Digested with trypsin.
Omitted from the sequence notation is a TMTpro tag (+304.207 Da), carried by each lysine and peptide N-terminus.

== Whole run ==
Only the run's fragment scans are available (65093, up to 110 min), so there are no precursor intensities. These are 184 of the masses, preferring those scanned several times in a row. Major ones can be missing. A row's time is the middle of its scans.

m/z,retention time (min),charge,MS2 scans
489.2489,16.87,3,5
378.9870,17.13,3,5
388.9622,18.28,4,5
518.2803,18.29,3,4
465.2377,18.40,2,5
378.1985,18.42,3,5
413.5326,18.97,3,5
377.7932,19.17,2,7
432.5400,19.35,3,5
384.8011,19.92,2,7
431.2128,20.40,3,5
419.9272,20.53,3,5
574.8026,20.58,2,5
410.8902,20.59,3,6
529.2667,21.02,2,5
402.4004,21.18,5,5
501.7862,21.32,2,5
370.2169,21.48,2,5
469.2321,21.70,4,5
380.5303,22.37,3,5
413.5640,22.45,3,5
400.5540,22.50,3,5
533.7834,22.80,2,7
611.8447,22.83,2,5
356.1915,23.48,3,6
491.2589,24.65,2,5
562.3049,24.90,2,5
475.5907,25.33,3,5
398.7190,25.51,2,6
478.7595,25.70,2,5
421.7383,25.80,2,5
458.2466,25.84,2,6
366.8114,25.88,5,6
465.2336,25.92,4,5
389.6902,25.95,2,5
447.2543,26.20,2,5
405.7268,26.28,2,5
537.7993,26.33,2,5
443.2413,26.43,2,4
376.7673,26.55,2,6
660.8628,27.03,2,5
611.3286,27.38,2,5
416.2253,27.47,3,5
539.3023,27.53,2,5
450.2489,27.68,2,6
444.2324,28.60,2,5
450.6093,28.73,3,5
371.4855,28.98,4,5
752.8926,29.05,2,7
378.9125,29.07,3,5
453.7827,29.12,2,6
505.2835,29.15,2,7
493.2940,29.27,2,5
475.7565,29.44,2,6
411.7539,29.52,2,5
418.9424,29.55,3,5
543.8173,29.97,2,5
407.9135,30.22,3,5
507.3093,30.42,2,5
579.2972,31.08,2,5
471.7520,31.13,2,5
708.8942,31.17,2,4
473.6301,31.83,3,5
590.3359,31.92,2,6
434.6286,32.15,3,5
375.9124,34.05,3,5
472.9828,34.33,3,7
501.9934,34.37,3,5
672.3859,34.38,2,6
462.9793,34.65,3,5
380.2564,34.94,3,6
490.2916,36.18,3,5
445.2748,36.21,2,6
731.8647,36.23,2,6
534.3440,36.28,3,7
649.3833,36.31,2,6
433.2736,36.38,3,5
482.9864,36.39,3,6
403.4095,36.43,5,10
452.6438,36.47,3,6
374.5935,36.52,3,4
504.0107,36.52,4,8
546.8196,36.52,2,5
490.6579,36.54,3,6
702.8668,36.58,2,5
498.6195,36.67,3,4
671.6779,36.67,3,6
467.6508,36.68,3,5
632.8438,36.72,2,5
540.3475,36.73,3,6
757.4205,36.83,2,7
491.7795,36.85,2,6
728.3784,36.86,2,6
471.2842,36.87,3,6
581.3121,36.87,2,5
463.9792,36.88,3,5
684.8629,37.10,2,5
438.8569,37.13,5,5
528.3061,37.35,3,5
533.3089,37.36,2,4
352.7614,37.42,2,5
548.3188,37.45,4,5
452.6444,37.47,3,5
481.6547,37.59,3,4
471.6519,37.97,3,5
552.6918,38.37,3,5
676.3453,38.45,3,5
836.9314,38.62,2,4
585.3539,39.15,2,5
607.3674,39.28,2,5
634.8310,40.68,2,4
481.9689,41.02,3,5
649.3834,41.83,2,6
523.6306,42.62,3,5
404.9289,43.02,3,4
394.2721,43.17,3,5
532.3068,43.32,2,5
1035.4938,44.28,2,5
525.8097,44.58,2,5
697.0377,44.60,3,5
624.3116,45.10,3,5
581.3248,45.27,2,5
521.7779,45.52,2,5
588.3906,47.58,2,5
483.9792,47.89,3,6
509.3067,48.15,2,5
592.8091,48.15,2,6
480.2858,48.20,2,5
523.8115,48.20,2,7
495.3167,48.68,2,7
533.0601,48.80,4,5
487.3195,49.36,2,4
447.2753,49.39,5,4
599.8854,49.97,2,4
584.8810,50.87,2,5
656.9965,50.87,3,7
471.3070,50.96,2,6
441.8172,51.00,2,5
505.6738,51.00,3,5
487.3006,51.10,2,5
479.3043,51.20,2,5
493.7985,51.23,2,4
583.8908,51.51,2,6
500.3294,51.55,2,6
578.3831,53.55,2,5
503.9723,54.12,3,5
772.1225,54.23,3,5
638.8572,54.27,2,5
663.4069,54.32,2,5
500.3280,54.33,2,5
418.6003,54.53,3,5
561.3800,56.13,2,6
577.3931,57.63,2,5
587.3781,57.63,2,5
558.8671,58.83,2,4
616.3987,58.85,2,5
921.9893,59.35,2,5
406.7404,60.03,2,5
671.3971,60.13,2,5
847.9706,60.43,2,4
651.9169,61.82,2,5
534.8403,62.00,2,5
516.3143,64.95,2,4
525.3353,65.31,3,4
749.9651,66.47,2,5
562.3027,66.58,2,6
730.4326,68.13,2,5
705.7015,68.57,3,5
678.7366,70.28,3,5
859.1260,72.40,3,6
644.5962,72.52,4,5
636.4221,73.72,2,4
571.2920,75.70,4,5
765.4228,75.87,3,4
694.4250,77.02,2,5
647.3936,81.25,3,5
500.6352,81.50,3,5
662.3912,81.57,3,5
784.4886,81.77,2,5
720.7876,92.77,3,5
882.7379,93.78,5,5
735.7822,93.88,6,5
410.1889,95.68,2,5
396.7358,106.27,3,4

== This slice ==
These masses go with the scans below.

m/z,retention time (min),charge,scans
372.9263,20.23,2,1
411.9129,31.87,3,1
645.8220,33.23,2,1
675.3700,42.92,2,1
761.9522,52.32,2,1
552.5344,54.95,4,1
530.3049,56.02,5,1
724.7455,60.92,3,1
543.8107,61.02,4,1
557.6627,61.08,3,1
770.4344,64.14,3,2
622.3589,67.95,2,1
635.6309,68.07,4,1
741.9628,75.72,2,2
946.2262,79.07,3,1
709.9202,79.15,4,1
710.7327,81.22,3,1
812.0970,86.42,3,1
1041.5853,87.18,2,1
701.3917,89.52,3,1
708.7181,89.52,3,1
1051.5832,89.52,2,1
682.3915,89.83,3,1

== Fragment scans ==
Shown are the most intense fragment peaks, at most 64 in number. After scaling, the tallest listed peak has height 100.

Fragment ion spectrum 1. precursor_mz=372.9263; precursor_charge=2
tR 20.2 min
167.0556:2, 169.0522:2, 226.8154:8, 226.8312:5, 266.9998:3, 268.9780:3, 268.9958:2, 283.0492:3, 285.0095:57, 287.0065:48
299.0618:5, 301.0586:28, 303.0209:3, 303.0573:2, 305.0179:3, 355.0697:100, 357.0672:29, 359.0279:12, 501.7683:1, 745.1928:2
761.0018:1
Call: unassigned

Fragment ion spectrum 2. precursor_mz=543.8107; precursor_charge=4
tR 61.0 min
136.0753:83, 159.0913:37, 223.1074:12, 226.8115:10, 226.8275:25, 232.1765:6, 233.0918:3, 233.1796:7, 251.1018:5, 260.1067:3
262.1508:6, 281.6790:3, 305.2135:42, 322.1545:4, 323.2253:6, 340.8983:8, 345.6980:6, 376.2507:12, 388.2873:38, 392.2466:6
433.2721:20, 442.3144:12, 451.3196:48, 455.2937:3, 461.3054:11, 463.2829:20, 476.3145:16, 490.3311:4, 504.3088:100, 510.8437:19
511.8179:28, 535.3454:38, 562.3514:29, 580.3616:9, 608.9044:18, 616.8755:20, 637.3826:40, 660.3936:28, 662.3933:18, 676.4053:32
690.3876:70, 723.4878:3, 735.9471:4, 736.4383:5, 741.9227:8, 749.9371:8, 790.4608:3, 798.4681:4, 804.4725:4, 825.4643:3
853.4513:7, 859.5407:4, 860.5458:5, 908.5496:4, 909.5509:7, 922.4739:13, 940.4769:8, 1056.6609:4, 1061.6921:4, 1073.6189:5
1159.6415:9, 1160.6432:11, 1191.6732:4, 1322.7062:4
Call: AGAWYSYKGEK
Chance of being right: 99%
Explained peaks: y1 +K = 451.3196 | y2 +E = 580.3616 | y3 +G = 637.3826 | y4²⁺ +K = 535.3454 | y5²⁺ +Y = 616.8755 | y6²⁺ +S = 660.3936 | y7²⁺ +Y = 741.9227 | b1 +A = 376.2507 | b2 +G = 433.2721 | b3 +A = 504.3088 | b4 +W = 690.3876 | b5 +Y = 853.4513 | b6 +S = 940.4769 | y2-H2O = 562.3514 | y2-H2O²⁺ = 281.6790 | b6-H2O = 922.4739 | a3 = 476.3145 | a4 = 662.3933 | internal YS-CO = 223.1074 | internal YS-H2O = 233.0918 | internal YS = 251.1018 | internal KG = 490.3311 | Y immonium = 136.0753 | W immonium = 159.0913 | tag ion = 305.2135

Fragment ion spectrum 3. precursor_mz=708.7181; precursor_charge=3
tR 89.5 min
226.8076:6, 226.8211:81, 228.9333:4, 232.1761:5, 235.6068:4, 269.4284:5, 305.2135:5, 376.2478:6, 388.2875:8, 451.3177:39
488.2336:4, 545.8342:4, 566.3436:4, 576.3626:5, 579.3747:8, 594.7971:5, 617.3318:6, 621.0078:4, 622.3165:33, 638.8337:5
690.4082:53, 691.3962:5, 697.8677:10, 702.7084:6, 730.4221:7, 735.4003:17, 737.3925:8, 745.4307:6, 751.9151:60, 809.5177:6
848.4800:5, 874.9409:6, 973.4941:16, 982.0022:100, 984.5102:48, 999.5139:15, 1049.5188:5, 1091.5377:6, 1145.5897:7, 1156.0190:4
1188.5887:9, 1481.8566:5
Call: AMDLLAPGIGEIIGGSQR with a sodium ion in place of a proton (+21.982 Da); the site is not settled
Chance of being right: 40%
Explained peaks: y6 = 617.3318 | y7 +I = 730.4221 | y13²⁺ = 638.8337 | y15²⁺ +LL = 751.9151 | y17²⁺ +MD = 874.9409 | b1 +A = 376.2478 | b3 +MD = 622.3165 | b4 +L = 735.4003 | b5 +L = 848.4800 | y11-NH3 = 1091.5377 | y12-NH3 = 1188.5887 | y12-NH3²⁺ = 594.7971 | p-H2O³⁺ = 702.7084 | tag ion = 305.2135

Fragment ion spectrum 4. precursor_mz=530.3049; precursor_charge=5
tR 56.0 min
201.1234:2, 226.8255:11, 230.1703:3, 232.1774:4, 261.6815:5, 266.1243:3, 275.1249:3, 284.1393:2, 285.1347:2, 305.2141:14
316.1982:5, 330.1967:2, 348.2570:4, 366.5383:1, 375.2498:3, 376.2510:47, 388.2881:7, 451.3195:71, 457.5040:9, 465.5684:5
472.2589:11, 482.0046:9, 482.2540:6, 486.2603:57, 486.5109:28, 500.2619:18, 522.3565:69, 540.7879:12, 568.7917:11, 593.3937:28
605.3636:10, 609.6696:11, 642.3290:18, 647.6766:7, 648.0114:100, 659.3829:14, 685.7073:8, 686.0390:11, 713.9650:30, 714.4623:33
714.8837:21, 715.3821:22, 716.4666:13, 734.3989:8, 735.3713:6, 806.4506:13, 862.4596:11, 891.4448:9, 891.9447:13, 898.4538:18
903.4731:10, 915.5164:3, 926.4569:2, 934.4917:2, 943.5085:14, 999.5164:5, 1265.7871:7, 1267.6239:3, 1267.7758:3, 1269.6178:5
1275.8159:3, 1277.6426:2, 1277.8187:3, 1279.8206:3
Call: APWFHHQEGKDIAAK
Chance of being right: 99%
Explained peaks: y1 +K = 451.3195 | y2 +A = 522.3565 | y2²⁺ = 261.6815 | y3 +A = 593.3937 | b1 +A = 376.2510 | b3 +PW = 659.3829 | b4 +F = 806.4506 | b5 +H = 943.5085 | b5²⁺ = 472.2589 | b6²⁺ +H = 540.7879 | b9³⁺ +QEG = 465.5684 | b10³⁺ +K = 609.6696 | b11³⁺ +D = 648.0114 | b12³⁺ +I = 685.7073 | a1 = 348.2570 | a5 = 915.5164 | internal HQ = 266.1243 | internal HH = 275.1249 | internal PW = 284.1393 | internal FH = 285.1347 | internal EGKD = 734.3989 | tag ion = 305.2141 | b12³⁺+i = 686.0390

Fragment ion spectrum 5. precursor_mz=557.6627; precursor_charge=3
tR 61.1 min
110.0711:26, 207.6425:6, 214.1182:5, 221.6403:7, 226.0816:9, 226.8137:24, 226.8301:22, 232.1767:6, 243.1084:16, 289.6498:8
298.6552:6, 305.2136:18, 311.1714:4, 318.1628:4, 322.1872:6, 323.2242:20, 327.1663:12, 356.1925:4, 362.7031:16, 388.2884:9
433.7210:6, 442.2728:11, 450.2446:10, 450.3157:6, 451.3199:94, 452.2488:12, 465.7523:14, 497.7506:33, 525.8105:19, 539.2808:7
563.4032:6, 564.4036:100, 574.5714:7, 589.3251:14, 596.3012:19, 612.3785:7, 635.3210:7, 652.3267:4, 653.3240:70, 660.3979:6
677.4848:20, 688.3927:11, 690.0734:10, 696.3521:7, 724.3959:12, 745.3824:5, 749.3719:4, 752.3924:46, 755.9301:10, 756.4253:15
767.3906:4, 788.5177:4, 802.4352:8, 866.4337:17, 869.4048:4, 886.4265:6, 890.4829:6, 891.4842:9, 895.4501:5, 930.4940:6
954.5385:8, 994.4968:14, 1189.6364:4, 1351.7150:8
Call: M[Oxidation]SGGVNQLLK
Chance of being right: 99%
Explained peaks: y1 +K = 451.3199 | y2 +L = 564.4036 | y3 +L = 677.4848 | b1 +M[Oxidation] = 452.2488 | b2 +S = 539.2808 | b3 +G = 596.3012 | b4 +G = 653.3240 | b5 +V = 752.3924 | b6 +N = 866.4337 | b7 +Q = 994.4968 | y4-NH3 = 788.5177 | b4-CH4SO = 589.3251 | b5-CH4SO = 688.3927 | b6-CH4SO = 802.4352 | b7-CH4SO = 930.4940 | a5 = 724.3959 | internal VN = 214.1182 | internal NQ = 243.1084 | internal NQL = 356.1925 | tag ion = 305.2136

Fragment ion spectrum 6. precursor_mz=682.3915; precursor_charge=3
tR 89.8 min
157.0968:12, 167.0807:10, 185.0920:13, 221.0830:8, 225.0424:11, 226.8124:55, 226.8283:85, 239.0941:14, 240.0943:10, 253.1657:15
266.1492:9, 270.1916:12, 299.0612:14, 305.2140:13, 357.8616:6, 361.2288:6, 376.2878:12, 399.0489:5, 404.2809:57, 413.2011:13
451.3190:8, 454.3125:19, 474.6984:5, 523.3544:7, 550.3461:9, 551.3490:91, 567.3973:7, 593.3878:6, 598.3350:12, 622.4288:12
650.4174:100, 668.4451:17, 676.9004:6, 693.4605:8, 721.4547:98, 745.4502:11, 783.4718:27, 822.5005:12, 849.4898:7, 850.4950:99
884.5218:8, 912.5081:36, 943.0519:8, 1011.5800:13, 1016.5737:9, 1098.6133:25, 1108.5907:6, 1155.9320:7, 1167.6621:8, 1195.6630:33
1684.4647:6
Call: unknown

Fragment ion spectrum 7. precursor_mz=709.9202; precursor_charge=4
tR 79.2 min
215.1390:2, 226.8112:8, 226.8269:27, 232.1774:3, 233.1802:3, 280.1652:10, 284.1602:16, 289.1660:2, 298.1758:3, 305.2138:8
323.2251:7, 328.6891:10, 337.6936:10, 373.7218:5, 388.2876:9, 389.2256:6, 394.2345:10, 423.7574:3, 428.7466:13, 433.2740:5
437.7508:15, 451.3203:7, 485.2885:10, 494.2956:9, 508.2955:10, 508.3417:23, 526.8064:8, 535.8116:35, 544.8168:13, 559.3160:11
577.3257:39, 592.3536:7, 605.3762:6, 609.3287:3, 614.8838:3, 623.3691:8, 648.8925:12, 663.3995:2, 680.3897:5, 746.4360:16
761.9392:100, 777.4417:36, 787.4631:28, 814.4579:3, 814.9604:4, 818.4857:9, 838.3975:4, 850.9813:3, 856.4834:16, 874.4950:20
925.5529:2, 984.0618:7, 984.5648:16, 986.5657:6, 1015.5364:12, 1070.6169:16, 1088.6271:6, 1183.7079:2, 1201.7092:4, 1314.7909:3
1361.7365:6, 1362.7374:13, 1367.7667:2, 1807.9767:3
Call: QGSPLSLTLIPESKPGN[Deamidated]GK
Chance of being right: 99%
Explained peaks: y1 +K = 451.3203 | y2 +G = 508.3417 | y3 +N[Deamidated] = 623.3691 | y4 +G = 680.3897 | y5 +P = 777.4417 | y5²⁺ = 389.2256 | y6²⁺ +K = 605.3762 | y7²⁺ +S = 648.8925 | y9²⁺ +PE = 761.9392 | y9³⁺ = 508.2955 | y10²⁺ +I = 818.4857 | y12²⁺ +TL = 925.5529 | b1 +Q = 433.2740 | b3 +GS = 577.3257 | b5 +PL = 787.4631 | b6 +S = 874.4950 | b8 +LT = 1088.6271 | b9 +L = 1201.7092 | b10 +I = 1314.7909 | b3-H2O = 559.3160 | b6-H2O = 856.4834 | b8-H2O = 1070.6169 | b9-H2O = 1183.7079 | internal LT = 215.1390 | internal SPL-H2O = 280.1652 | internal SPL = 298.1758 | internal PESK = 746.4360 | tag ion = 305.2138

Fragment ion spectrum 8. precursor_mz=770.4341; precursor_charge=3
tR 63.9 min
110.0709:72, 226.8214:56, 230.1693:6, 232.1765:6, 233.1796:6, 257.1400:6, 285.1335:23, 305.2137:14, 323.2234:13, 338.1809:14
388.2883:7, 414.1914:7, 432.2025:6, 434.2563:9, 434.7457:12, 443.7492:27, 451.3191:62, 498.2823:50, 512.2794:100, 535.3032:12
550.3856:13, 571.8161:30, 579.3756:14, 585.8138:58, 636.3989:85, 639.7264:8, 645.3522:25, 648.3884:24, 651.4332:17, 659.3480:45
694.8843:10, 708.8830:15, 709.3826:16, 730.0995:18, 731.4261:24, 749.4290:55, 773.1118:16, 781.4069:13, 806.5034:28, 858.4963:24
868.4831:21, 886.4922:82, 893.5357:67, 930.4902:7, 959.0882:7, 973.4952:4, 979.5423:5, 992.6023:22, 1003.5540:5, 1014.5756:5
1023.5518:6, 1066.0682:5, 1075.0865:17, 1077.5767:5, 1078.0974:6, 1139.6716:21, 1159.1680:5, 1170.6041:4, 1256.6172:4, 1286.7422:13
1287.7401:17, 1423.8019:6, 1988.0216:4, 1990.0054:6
Call: ETITHHFFVSGIGQK
Chance of being right: 99%
Explained peaks: y1 +K = 451.3191 | y2 +Q = 579.3756 | y3 +G = 636.3989 | y5 +GI = 806.5034 | y6 +S = 893.5357 | y7 +V = 992.6023 | y8 +F = 1139.6716 | y9 +F = 1286.7422 | y10 +H = 1423.8019 | b1 +E = 434.2563 | b2 +T = 535.3032 | b3 +I = 648.3884 | b4 +T = 749.4290 | b5 +H = 886.4922 | b5²⁺ = 443.7492 | b6 +H = 1023.5518 | b6²⁺ = 512.2794 | b7²⁺ +F = 585.8138 | b8²⁺ +F = 659.3480 | b9²⁺ +V = 708.8830 | b4-H2O = 731.4261 | b5-H2O = 868.4831 | b5-H2O²⁺ = 434.7457 | a5 = 858.4963 | internal HF-CO = 257.1400 | internal HF = 285.1335 | internal HFF = 432.2025 | H immonium = 110.0709 | tag ion = 305.2137 | b9²⁺+i = 709.3826 | y9+i = 1287.7401

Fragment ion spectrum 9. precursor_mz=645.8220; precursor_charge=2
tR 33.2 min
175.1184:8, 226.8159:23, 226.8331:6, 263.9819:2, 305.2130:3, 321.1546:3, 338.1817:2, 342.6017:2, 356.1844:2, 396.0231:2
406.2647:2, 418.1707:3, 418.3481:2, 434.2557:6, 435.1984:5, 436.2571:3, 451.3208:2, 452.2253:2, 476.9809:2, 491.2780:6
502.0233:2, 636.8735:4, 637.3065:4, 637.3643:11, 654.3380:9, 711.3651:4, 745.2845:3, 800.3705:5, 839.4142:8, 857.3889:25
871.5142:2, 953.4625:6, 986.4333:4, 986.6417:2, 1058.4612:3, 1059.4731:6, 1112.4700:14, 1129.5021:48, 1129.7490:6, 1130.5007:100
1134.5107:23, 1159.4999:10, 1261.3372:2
Call: EGYGQNYR
Chance of being right: 99%
Explained peaks: y1 +R = 175.1184 | y2 +Y = 338.1817 | y3 +N = 452.2253 | y5 +GQ = 637.3065 | y6 +Y = 800.3705 | y7 +G = 857.3889 | b1 +E = 434.2557 | b2 +G = 491.2780 | b3 +Y = 654.3380 | b4 +G = 711.3651 | b5 +Q = 839.4142 | b6 +N = 953.4625 | y2-NH3 = 321.1546 | y3-NH3 = 435.1984 | a1 = 406.2647 | tag ion = 305.2130

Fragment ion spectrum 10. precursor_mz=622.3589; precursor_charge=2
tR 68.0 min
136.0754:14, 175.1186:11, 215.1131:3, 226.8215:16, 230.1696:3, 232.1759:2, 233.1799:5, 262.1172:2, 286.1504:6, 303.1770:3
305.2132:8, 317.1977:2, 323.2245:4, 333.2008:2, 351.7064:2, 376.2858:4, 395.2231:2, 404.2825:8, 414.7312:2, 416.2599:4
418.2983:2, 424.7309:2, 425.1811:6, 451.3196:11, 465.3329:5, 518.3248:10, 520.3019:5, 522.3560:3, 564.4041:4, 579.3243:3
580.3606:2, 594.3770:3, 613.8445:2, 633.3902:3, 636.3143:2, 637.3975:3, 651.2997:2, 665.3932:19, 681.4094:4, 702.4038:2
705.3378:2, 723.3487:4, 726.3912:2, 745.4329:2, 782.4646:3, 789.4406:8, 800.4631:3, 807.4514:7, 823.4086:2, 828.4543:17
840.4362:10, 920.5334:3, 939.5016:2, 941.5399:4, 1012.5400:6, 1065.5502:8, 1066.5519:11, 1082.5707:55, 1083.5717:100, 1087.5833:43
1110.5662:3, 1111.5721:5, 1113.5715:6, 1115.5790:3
Call: VNFYLAGR
Chance of being right: 99%
Explained peaks: y1 +R = 175.1186 | y3 +AG = 303.1770 | y4 +L = 416.2599 | y5 +Y = 579.3243 | y6 +F = 726.3912 | y7 +N = 840.4362 | b1 +V = 404.2825 | b2 +N = 518.3248 | b3 +F = 665.3932 | b4 +Y = 828.4543 | b5 +L = 941.5399 | y2-NH3 = 215.1131 | y3-NH3 = 286.1504 | y7-NH3 = 823.4086 | a1 = 376.2858 | a3 = 637.3975 | a4 = 800.4631 | p-NH3²⁺ = 613.8445 | internal NFY = 425.1811 | Y immonium = 136.0754 | tag ion = 305.2132

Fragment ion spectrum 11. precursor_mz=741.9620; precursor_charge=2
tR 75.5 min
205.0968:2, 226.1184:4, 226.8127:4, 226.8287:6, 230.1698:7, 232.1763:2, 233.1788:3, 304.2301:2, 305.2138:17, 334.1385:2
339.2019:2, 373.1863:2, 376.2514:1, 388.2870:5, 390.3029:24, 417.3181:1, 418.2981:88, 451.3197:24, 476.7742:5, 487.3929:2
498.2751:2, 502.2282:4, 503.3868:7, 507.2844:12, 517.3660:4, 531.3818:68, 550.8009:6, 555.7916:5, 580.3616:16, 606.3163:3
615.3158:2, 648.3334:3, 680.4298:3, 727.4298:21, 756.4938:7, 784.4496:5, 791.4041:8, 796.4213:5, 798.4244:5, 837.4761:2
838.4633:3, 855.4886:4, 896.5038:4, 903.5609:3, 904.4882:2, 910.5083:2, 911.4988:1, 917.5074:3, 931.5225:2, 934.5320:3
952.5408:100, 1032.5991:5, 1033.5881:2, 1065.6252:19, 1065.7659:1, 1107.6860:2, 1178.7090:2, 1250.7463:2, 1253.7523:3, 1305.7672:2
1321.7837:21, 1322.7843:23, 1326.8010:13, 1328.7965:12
Call: IIPQFEK
Chance of being right: 99%
Explained peaks: y1 +K = 451.3197 | y2 +E = 580.3616 | y3 +F = 727.4298 | y4 +Q = 855.4886 | y5 +P = 952.5408 | y5²⁺ = 476.7742 | y6 +I = 1065.6252 | b1 +I = 418.2981 | b2 +I = 531.3818 | b4 +PQ = 756.4938 | b5 +F = 903.5609 | b6 +E = 1032.5991 | y4-H2O = 837.4761 | y4-NH3 = 838.4633 | y5-H2O = 934.5320 | a1 = 390.3029 | a2 = 503.3868 | internal PQ = 226.1184 | internal IPQ = 339.2019 | internal PQF = 373.1863 | internal PQFE = 502.2282 | tag ion = 305.2138

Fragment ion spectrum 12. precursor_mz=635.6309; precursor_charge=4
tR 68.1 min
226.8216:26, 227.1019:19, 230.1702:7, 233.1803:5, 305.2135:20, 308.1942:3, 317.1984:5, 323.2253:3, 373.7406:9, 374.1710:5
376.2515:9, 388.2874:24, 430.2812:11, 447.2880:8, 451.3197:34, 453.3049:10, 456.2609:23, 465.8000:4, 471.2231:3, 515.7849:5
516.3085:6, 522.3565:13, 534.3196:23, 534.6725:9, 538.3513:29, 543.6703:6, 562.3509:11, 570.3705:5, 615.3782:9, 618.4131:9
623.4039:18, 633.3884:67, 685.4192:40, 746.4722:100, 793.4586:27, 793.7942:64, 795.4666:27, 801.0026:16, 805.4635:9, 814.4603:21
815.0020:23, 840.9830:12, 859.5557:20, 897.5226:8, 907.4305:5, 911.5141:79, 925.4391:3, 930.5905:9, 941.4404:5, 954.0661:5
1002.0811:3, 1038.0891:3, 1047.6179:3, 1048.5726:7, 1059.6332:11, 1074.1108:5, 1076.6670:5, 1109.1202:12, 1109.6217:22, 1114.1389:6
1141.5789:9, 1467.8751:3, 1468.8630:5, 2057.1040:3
Call: AASVLLAEKHPEFSK
Chance of being right: 99%
Explained peaks: y1 +K = 451.3197 | y2 +S = 538.3513 | y3 +F = 685.4192 | y4 +E = 814.4603 | y5 +P = 911.5141 | y5²⁺ = 456.2609 | y6 +H = 1048.5726 | y8²⁺ +EK = 805.4635 | y9²⁺ +A = 840.9830 | y10²⁺ +L = 897.5226 | y11²⁺ +L = 954.0661 | b1 +A = 376.2515 | b2 +A = 447.2880 | b3 +S = 534.3196 | b4 +V = 633.3884 | b5 +L = 746.4722 | b6 +L = 859.5557 | b7 +A = 930.5905 | b8 +E = 1059.6332 | b10²⁺ +KH = 815.0020 | b10³⁺ = 543.6703 | y6-H2O²⁺ = 515.7849 | y14-NH3²⁺ = 1074.1108 | b3-H2O = 516.3085 | b4-H2O = 615.3782 | internal PE = 227.1019 | internal PEF = 374.1710 | internal EK = 562.3509 | internal KH = 570.3705 | tag ion = 305.2135

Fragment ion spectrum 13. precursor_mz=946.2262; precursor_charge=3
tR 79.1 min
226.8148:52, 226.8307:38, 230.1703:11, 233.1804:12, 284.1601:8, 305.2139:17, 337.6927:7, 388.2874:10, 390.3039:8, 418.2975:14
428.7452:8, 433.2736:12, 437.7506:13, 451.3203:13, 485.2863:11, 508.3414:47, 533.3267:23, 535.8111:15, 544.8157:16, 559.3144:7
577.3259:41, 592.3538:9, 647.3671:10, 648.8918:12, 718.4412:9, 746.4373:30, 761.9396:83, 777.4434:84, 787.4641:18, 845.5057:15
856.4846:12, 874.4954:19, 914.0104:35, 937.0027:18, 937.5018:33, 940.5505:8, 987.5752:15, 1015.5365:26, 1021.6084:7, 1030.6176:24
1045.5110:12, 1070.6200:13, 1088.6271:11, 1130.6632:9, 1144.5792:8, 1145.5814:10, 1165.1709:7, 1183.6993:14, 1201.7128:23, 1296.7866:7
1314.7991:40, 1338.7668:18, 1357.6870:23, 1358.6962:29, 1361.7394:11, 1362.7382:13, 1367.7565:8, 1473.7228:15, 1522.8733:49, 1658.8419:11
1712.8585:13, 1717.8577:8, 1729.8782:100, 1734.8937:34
Same neutral mass as scan 7, at another charge and at about the same time. Shared peaks include scan 7's b8, b9, b10, y1, y2, y5, y7²⁺ and y9²⁺.
Call: QGSPLSLTLIPESKPGN[Deamidated]GK
Chance of being right: 98%
Explained peaks: y1 +K = 451.3203 | y2 +G = 508.3414 | y5 +PGN[Deamidated] = 777.4434 | y7 +SK = 1296.7866 | y7²⁺ = 648.8918 | y9 +PE = 1522.8733 | y9²⁺ = 761.9396 | b1 +Q = 433.2736 | b3 +GS = 577.3259 | b5 +PL = 787.4641 | b6 +S = 874.4954 | b7 +L = 987.5752 | b8 +T = 1088.6271 | b9 +L = 1201.7128 | b10 +I = 1314.7991 | b14²⁺ = 1030.6176 | b17²⁺ +PGN[Deamidated] = 1165.1709 | b3-H2O = 559.3144 | b6-H2O = 856.4846 | b8-H2O = 1070.6200 | b9-H2O = 1183.6993 | b14-H2O²⁺ = 1021.6084 | p-NH3³⁺ = 940.5505 | internal PESK = 746.4373 | tag ion = 305.2139

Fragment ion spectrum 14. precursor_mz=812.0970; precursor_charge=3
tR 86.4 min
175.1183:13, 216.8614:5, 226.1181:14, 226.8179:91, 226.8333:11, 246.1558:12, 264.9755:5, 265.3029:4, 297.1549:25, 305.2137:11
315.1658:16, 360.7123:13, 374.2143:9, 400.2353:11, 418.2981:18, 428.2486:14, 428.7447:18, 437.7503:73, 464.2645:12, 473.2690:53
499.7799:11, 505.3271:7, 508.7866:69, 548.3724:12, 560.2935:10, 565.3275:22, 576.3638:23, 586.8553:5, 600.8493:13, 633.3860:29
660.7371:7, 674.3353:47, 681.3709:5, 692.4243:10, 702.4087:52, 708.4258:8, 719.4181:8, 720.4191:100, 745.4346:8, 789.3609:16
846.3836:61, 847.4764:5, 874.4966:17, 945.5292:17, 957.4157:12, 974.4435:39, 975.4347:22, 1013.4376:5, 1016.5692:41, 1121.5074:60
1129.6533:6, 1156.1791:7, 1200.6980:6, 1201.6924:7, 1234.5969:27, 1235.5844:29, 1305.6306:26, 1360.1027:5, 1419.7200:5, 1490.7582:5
Call: LSAGSPGAALALFQGDNWQAR
Chance of being right: 99%
Explained peaks: y1 +R = 175.1183 | y2 +A = 246.1558 | y3 +Q = 374.2143 | y4 +W = 560.2935 | y5 +N = 674.3353 | y6 +D = 789.3609 | y7 +G = 846.3836 | y8 +Q = 974.4435 | y9 +F = 1121.5074 | y10 +L = 1234.5969 | y11 +A = 1305.6306 | b1 +L = 418.2981 | b2 +S = 505.3271 | b3 +A = 576.3638 | b4 +G = 633.3860 | b5 +S = 720.4191 | b7 +PG = 874.4966 | b8 +A = 945.5292 | b9 +A = 1016.5692 | b10 +L = 1129.6533 | b11 +A = 1200.6980 | y8-NH3 = 957.4157 | b5-H2O = 702.4087 | a3 = 548.3724 | a5 = 692.4243 | internal PGA = 226.1181 | internal PGAA = 297.1549 | tag ion = 305.2137 | b11+i = 1201.6924

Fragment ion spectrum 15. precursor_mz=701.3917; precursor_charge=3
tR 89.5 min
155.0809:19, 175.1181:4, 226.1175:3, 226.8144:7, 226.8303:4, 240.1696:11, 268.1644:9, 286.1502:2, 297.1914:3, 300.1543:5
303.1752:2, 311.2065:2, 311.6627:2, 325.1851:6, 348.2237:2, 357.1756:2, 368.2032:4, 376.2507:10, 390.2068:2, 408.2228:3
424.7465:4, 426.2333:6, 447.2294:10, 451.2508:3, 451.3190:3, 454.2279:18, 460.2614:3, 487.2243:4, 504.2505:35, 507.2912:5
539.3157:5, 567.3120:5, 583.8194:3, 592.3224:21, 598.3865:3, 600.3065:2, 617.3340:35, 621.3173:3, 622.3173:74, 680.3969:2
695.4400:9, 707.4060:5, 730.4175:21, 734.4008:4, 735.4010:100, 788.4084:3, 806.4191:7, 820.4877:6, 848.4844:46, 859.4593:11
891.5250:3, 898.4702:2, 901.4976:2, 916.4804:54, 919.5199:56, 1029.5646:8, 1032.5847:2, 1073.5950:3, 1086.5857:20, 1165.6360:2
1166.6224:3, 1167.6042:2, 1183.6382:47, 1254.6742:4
Call: AMDLLAPGIGEIIGGSQR
Chance of being right: 99%
Explained peaks: y1 +R = 175.1181 | y2 +Q = 303.1752 | y3 +S = 390.2068 | y4 +G = 447.2294 | y5 +G = 504.2505 | y6 +I = 617.3340 | y7 +I = 730.4175 | y8 +E = 859.4593 | y9 +G = 916.4804 | y10 +I = 1029.5646 | y11 +G = 1086.5857 | y12 +P = 1183.6382 | y12²⁺ = 592.3224 | y13 +A = 1254.6742 | b1 +A = 376.2507 | b2 +M = 507.2912 | b3 +D = 622.3173 | b4 +L = 735.4010 | b5 +L = 848.4844 | b6 +A = 919.5199 | b8 +PG = 1073.5950 | y2-NH3 = 286.1502 | y5-NH3 = 487.2243 | y6-NH3 = 600.3065 | y9-H2O = 898.4702 | y12-H2O = 1165.6360 | y12-NH3 = 1166.6224 | a4 = 707.4060 | a5 = 820.4877 | a6 = 891.5250 | internal PG = 155.0809 | internal APG = 226.1175 | internal PGI = 268.1644 | internal IGE = 300.1543 | internal PGIG = 325.1851 | internal GIGE = 357.1756 | internal PGIGE = 454.2279 | internal PGIGEI = 567.3120

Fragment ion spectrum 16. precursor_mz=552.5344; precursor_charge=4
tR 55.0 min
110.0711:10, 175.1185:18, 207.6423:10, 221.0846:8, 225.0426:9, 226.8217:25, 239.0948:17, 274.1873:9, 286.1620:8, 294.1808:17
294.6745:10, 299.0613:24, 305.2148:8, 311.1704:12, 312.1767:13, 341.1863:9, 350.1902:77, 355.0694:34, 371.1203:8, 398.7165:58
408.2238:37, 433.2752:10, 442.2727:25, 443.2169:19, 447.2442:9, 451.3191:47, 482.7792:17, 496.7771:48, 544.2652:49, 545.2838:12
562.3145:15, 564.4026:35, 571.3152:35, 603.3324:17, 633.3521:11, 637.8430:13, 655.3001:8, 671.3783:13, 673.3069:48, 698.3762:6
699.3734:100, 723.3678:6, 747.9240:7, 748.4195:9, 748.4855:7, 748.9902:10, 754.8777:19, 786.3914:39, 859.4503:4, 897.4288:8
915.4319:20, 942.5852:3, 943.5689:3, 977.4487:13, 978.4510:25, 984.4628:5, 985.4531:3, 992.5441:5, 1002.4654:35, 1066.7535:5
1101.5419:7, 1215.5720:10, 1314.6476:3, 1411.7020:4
Call: HEQPPVNVSELETMHR
Chance of being right: 99%
Explained peaks: y1 +R = 175.1185 | y2 +H = 312.1767 | y3 +M = 443.2169 | y4 +T = 544.2652 | y5 +E = 673.3069 | y6 +L = 786.3914 | y7 +E = 915.4319 | y8 +S = 1002.4654 | y9 +V = 1101.5419 | y10 +N = 1215.5720 | y11 +V = 1314.6476 | y12 +P = 1411.7020 | y13²⁺ +P = 754.8777 | b1 +H = 442.2727 | b2 +E = 571.3152 | b2²⁺ = 286.1620 | b3 +Q = 699.3734 | b3²⁺ = 350.1902 | b4²⁺ +P = 398.7165 | b5²⁺ +P = 447.2442 | b6 +V = 992.5441 | b6²⁺ = 496.7771 | b8²⁺ +NV = 603.3324 | y5-H2O = 655.3001 | y7-H2O = 897.4288 | y8-H2O = 984.4628 | b3-H2O²⁺ = 341.1863 | b7-NH3²⁺ = 545.2838 | b9-H2O²⁺ = 637.8430 | a3 = 671.3783 | internal PPV = 294.1808 | internal PVN = 311.1704 | internal PPVN = 408.2238 | H immonium = 110.0711 | tag ion = 305.2148

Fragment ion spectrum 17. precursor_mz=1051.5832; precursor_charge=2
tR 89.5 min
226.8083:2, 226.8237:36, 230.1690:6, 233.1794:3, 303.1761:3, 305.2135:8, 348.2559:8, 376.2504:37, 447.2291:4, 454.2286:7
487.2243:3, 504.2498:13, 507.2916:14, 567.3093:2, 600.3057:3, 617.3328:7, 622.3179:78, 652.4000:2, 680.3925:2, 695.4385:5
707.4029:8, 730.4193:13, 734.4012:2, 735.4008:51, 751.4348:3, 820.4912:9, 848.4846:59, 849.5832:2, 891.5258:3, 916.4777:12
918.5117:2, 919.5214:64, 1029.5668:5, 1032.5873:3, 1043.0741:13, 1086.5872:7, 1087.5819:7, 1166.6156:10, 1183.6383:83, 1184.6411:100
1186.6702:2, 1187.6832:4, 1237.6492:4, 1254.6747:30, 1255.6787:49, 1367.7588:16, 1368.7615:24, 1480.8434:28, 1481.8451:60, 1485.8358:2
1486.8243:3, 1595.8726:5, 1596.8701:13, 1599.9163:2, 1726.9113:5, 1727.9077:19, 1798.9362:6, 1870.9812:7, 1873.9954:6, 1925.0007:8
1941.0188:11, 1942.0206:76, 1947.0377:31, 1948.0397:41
The same neutral mass as scan 15, in a different charge state and at about the same time. Shared peaks include scan 15's y5, y6, y7, y9, y10, y11, y12 and y13.
Call: AMDLLAPGIGEIIGGSQR
Chance of being right: 99%
Explained peaks: y2 +QR = 303.1761 | y4 +GS = 447.2291 | y5 +G = 504.2498 | y6 +I = 617.3328 | y7 +I = 730.4193 | y9 +GE = 916.4777 | y10 +I = 1029.5668 | y11 +G = 1086.5872 | y12 +P = 1183.6383 | y13 +A = 1254.6747 | y14 +L = 1367.7588 | y15 +L = 1480.8434 | y16 +D = 1595.8726 | y17 +M = 1726.9113 | b1 +A = 376.2504 | b2 +M = 507.2916 | b3 +D = 622.3179 | b4 +L = 735.4008 | b5 +L = 848.4846 | b6 +A = 919.5214 | b9 +PGI = 1186.6702 | b12 +GEI = 1485.8358 | y5-NH3 = 487.2243 | y6-NH3 = 600.3057 | y12-NH3 = 1166.6156 | y13-NH3 = 1237.6492 | a1 = 348.2559 | a4 = 707.4029 | a5 = 820.4912 | a6 = 891.5258 | p-NH3²⁺ = 1043.0741 | internal PGIGE = 454.2286 | internal PGIGEI = 567.3093 | tag ion = 305.2135 | y11+i = 1087.5819 | y12+i = 1184.6411 | y14+i = 1368.7615

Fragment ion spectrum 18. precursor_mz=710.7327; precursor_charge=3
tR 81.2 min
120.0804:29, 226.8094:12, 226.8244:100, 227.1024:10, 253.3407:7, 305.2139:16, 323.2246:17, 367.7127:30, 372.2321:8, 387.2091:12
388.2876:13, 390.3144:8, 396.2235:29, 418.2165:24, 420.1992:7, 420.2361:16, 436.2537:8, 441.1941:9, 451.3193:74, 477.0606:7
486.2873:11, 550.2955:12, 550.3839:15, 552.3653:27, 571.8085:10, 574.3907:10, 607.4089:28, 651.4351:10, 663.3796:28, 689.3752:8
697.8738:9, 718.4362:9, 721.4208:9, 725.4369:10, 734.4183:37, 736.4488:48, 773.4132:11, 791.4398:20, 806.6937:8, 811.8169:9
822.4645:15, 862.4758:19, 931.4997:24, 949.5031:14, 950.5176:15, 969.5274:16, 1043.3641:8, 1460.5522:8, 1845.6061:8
Call: MNIAGASFANIEGVK
Chance of being right: 99%
Explained peaks: y1 +K = 451.3193 | y2 +V = 550.3839 | y3 +G = 607.4089 | y4 +E = 736.4488 | b1 +M = 436.2537 | b2 +N = 550.2955 | b3 +I = 663.3796 | b4 +A = 734.4183 | b5 +G = 791.4398 | b6 +A = 862.4758 | b7 +S = 949.5031 | y4-H2O = 718.4362 | b7-H2O = 931.4997 | F immonium = 120.0804 | tag ion = 305.2139

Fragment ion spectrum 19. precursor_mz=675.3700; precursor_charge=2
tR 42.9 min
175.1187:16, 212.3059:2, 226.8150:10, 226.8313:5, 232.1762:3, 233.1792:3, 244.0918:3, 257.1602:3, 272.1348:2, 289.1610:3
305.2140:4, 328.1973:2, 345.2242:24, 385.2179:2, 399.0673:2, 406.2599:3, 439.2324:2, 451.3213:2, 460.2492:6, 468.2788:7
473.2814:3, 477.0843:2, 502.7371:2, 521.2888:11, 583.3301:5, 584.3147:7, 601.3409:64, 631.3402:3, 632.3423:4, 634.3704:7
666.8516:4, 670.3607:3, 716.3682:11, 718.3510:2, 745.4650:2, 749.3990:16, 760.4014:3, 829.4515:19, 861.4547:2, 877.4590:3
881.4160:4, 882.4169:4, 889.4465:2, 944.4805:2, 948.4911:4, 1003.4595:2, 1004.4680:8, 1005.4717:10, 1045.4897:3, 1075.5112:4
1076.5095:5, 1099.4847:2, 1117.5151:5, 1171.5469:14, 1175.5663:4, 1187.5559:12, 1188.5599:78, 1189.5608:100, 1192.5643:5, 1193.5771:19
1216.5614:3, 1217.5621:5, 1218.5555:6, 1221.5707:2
Call: TDIN[Deamidated]QALNR
Chance of being right: 99%
Explained peaks: y1 +R = 175.1187 | y2 +N = 289.1610 | y4 +AL = 473.2814 | y5 +Q = 601.3409 | y6 +N[Deamidated] = 716.3682 | y7 +I = 829.4515 | y8 +D = 944.4805 | b1 +T = 406.2599 | b2 +D = 521.2888 | b3 +I = 634.3704 | b4 +N[Deamidated] = 749.3990 | b5 +Q = 877.4590 | b6 +A = 948.4911 | y2-NH3 = 272.1348 | y3-NH3 = 385.2179 | y5-NH3 = 584.3147 | p-NH3²⁺ = 666.8516 | tag ion = 305.2140

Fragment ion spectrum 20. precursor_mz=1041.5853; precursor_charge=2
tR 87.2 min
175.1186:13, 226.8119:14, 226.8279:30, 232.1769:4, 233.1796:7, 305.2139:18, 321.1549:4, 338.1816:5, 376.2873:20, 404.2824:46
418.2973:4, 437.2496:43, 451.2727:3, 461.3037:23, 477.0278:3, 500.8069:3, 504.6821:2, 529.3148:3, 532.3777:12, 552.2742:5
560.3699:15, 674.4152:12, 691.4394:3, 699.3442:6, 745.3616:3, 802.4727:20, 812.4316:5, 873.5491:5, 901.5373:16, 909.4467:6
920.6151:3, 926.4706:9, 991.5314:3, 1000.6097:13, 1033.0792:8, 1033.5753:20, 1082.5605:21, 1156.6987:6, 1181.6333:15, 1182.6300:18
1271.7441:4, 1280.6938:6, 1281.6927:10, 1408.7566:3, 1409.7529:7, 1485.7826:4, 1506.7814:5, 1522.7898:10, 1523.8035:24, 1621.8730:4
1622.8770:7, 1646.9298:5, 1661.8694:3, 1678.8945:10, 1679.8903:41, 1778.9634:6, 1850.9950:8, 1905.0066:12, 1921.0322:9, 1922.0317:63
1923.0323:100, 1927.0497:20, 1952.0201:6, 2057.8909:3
Call: VGVNQVVGVNLFDVYR
Chance of being right: 99%
Explained peaks: y1 +R = 175.1186 | y2 +Y = 338.1816 | y3 +V = 437.2496 | y4 +D = 552.2742 | y5 +F = 699.3442 | y6 +L = 812.4316 | y7 +N = 926.4706 | y9 +GV = 1082.5605 | y10 +V = 1181.6333 | y11 +V = 1280.6938 | y12 +Q = 1408.7566 | y13 +N = 1522.7898 | y14 +V = 1621.8730 | y15 +G = 1678.8945 | b1 +V = 404.2824 | b2 +G = 461.3037 | b3 +V = 560.3699 | b4 +N = 674.4152 | b5 +Q = 802.4727 | b6 +V = 901.5373 | b7 +V = 1000.6097 | b9 +GV = 1156.6987 | y2-NH3 = 321.1549 | y7-NH3 = 909.4467 | y15-NH3 = 1661.8694 | a1 = 376.2873 | a3 = 532.3777 | a6 = 873.5491 | p-NH3²⁺ = 1033.0792 | tag ion = 305.2139 | y10+i = 1182.6300 | y14+i = 1622.8770

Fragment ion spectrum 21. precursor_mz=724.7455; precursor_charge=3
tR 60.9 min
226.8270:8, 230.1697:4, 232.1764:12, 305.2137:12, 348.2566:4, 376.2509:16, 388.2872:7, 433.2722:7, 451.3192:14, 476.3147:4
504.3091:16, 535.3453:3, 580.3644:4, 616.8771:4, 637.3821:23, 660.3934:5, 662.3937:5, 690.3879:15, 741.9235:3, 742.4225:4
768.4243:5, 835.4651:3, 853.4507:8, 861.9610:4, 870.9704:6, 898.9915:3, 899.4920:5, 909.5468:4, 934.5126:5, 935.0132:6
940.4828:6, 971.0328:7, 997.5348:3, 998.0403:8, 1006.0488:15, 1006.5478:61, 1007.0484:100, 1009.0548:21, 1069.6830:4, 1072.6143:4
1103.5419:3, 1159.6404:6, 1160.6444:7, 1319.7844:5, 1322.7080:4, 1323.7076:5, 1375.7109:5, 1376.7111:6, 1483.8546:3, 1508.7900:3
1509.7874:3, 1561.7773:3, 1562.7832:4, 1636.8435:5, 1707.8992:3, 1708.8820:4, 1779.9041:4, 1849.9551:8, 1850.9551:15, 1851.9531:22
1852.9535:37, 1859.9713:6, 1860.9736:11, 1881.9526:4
Same neutral mass as scan 2, in a different charge state and at about the same time. Recurring here: scan 2's b6, y1, y2, y3, y4²⁺, y5²⁺, y6²⁺ and y7²⁺.
Call: AGAWYSYKGEK
Chance of being right: 99%
Explained peaks: y1 +K = 451.3192 | y2 +E = 580.3644 | y3 +G = 637.3821 | y4 +K = 1069.6830 | y4²⁺ = 535.3453 | y5²⁺ +Y = 616.8771 | y6 +S = 1319.7844 | y6²⁺ = 660.3934 | y7²⁺ +Y = 741.9235 | y10²⁺ +GAW = 898.9915 | b1 +A = 376.2509 | b2 +G = 433.2722 | b3 +A = 504.3091 | b4 +W = 690.3879 | b5 +Y = 853.4507 | b6 +S = 940.4828 | b7 +Y = 1103.5419 | b8²⁺ +K = 768.4243 | y9-NH3²⁺ = 861.9610 | a1 = 348.2566 | a3 = 476.3147 | a4 = 662.3937 | tag ion = 305.2137 | y7²⁺+i = 742.4225 | y10²⁺+i = 899.4920

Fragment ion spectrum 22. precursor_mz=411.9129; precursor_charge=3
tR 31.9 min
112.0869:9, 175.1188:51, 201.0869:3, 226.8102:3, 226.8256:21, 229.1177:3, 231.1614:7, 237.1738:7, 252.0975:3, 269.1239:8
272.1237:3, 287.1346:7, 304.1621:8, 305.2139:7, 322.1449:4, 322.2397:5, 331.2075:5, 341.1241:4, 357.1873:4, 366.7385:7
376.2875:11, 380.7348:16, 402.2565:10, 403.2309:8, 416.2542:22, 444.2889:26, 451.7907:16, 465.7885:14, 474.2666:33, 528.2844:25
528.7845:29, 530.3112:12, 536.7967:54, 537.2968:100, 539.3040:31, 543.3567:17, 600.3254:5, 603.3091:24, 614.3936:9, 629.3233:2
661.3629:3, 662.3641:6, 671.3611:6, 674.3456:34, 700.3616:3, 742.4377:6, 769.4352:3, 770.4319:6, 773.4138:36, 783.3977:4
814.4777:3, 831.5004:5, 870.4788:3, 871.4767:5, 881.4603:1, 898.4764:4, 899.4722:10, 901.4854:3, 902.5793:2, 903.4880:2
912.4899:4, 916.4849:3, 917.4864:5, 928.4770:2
Call: RVAEAVER
Chance of being right: 99%
Explained peaks: y1 +R = 175.1188 | y2 +E = 304.1621 | y3 +V = 403.2309 | y4 +A = 474.2666 | y5 +E = 603.3091 | y6 +A = 674.3456 | y7 +V = 773.4138 | b1²⁺ +R = 231.1614 | b4²⁺ +VAE = 380.7348 | b5 +A = 831.5004 | b5²⁺ = 416.2542 | b6²⁺ +V = 465.7885 | b7²⁺ +E = 530.3112 | y2-NH3 = 287.1346 | b2-NH3 = 543.3567 | b3-NH3 = 614.3936 | b5-NH3 = 814.4777 | internal AEA = 272.1237 | R-NH3 immonium = 112.0869 | tag ion = 305.2139

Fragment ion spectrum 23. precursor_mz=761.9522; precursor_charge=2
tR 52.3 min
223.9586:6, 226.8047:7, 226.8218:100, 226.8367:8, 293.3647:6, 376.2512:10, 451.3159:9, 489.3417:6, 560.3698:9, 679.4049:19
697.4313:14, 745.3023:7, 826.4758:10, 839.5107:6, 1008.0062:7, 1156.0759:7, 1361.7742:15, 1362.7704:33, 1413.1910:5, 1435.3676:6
Call: ALAHFGGNK
Chance of being right: 99%
Explained peaks: y1 +K = 451.3159 | y4 +GGN = 679.4049 | y5 +F = 826.4758 | b1 +A = 376.2512 | b2 +L = 489.3417 | b3 +A = 560.3698 | b4 +H = 697.4313

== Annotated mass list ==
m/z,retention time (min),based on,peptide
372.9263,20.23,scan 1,unknown
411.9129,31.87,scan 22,RVAEAVER
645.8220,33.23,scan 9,EGYGQNYR
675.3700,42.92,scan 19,TDIN[Deamidated]QALNR
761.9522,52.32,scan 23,ALAHFGGNK
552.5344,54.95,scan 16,HEQPPVNVSELETMHR
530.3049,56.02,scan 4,APWFHHQEGKDIAAK
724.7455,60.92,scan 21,AGAWYSYKGEK
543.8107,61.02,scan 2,AGAWYSYKGEK
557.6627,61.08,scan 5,M[Oxidation]SGGVNQLLK
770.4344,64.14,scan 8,ETITHHFFVSGIGQK
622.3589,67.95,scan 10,VNFYLAGR
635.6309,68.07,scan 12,AASVLLAEKHPEFSK
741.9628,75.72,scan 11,IIPQFEK
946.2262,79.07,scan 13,QGSPLSLTLIPESKPGN[Deamidated]GK
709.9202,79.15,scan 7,QGSPLSLTLIPESKPGN[Deamidated]GK
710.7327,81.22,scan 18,MNIAGASFANIEGVK
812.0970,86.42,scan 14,LSAGSPGAALALFQGDNWQAR
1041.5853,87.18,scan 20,VGVNQVVGVNLFDVYR
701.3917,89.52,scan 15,AMDLLAPGIGEIIGGSQR
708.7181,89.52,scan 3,"AMDLLAPGIGEIIGGSQR and a sodium ion in place of a proton (+21.982 Da), position not fixed by the fragments (only a guess)"
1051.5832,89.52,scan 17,AMDLLAPGIGEIIGGSQR
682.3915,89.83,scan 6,unknown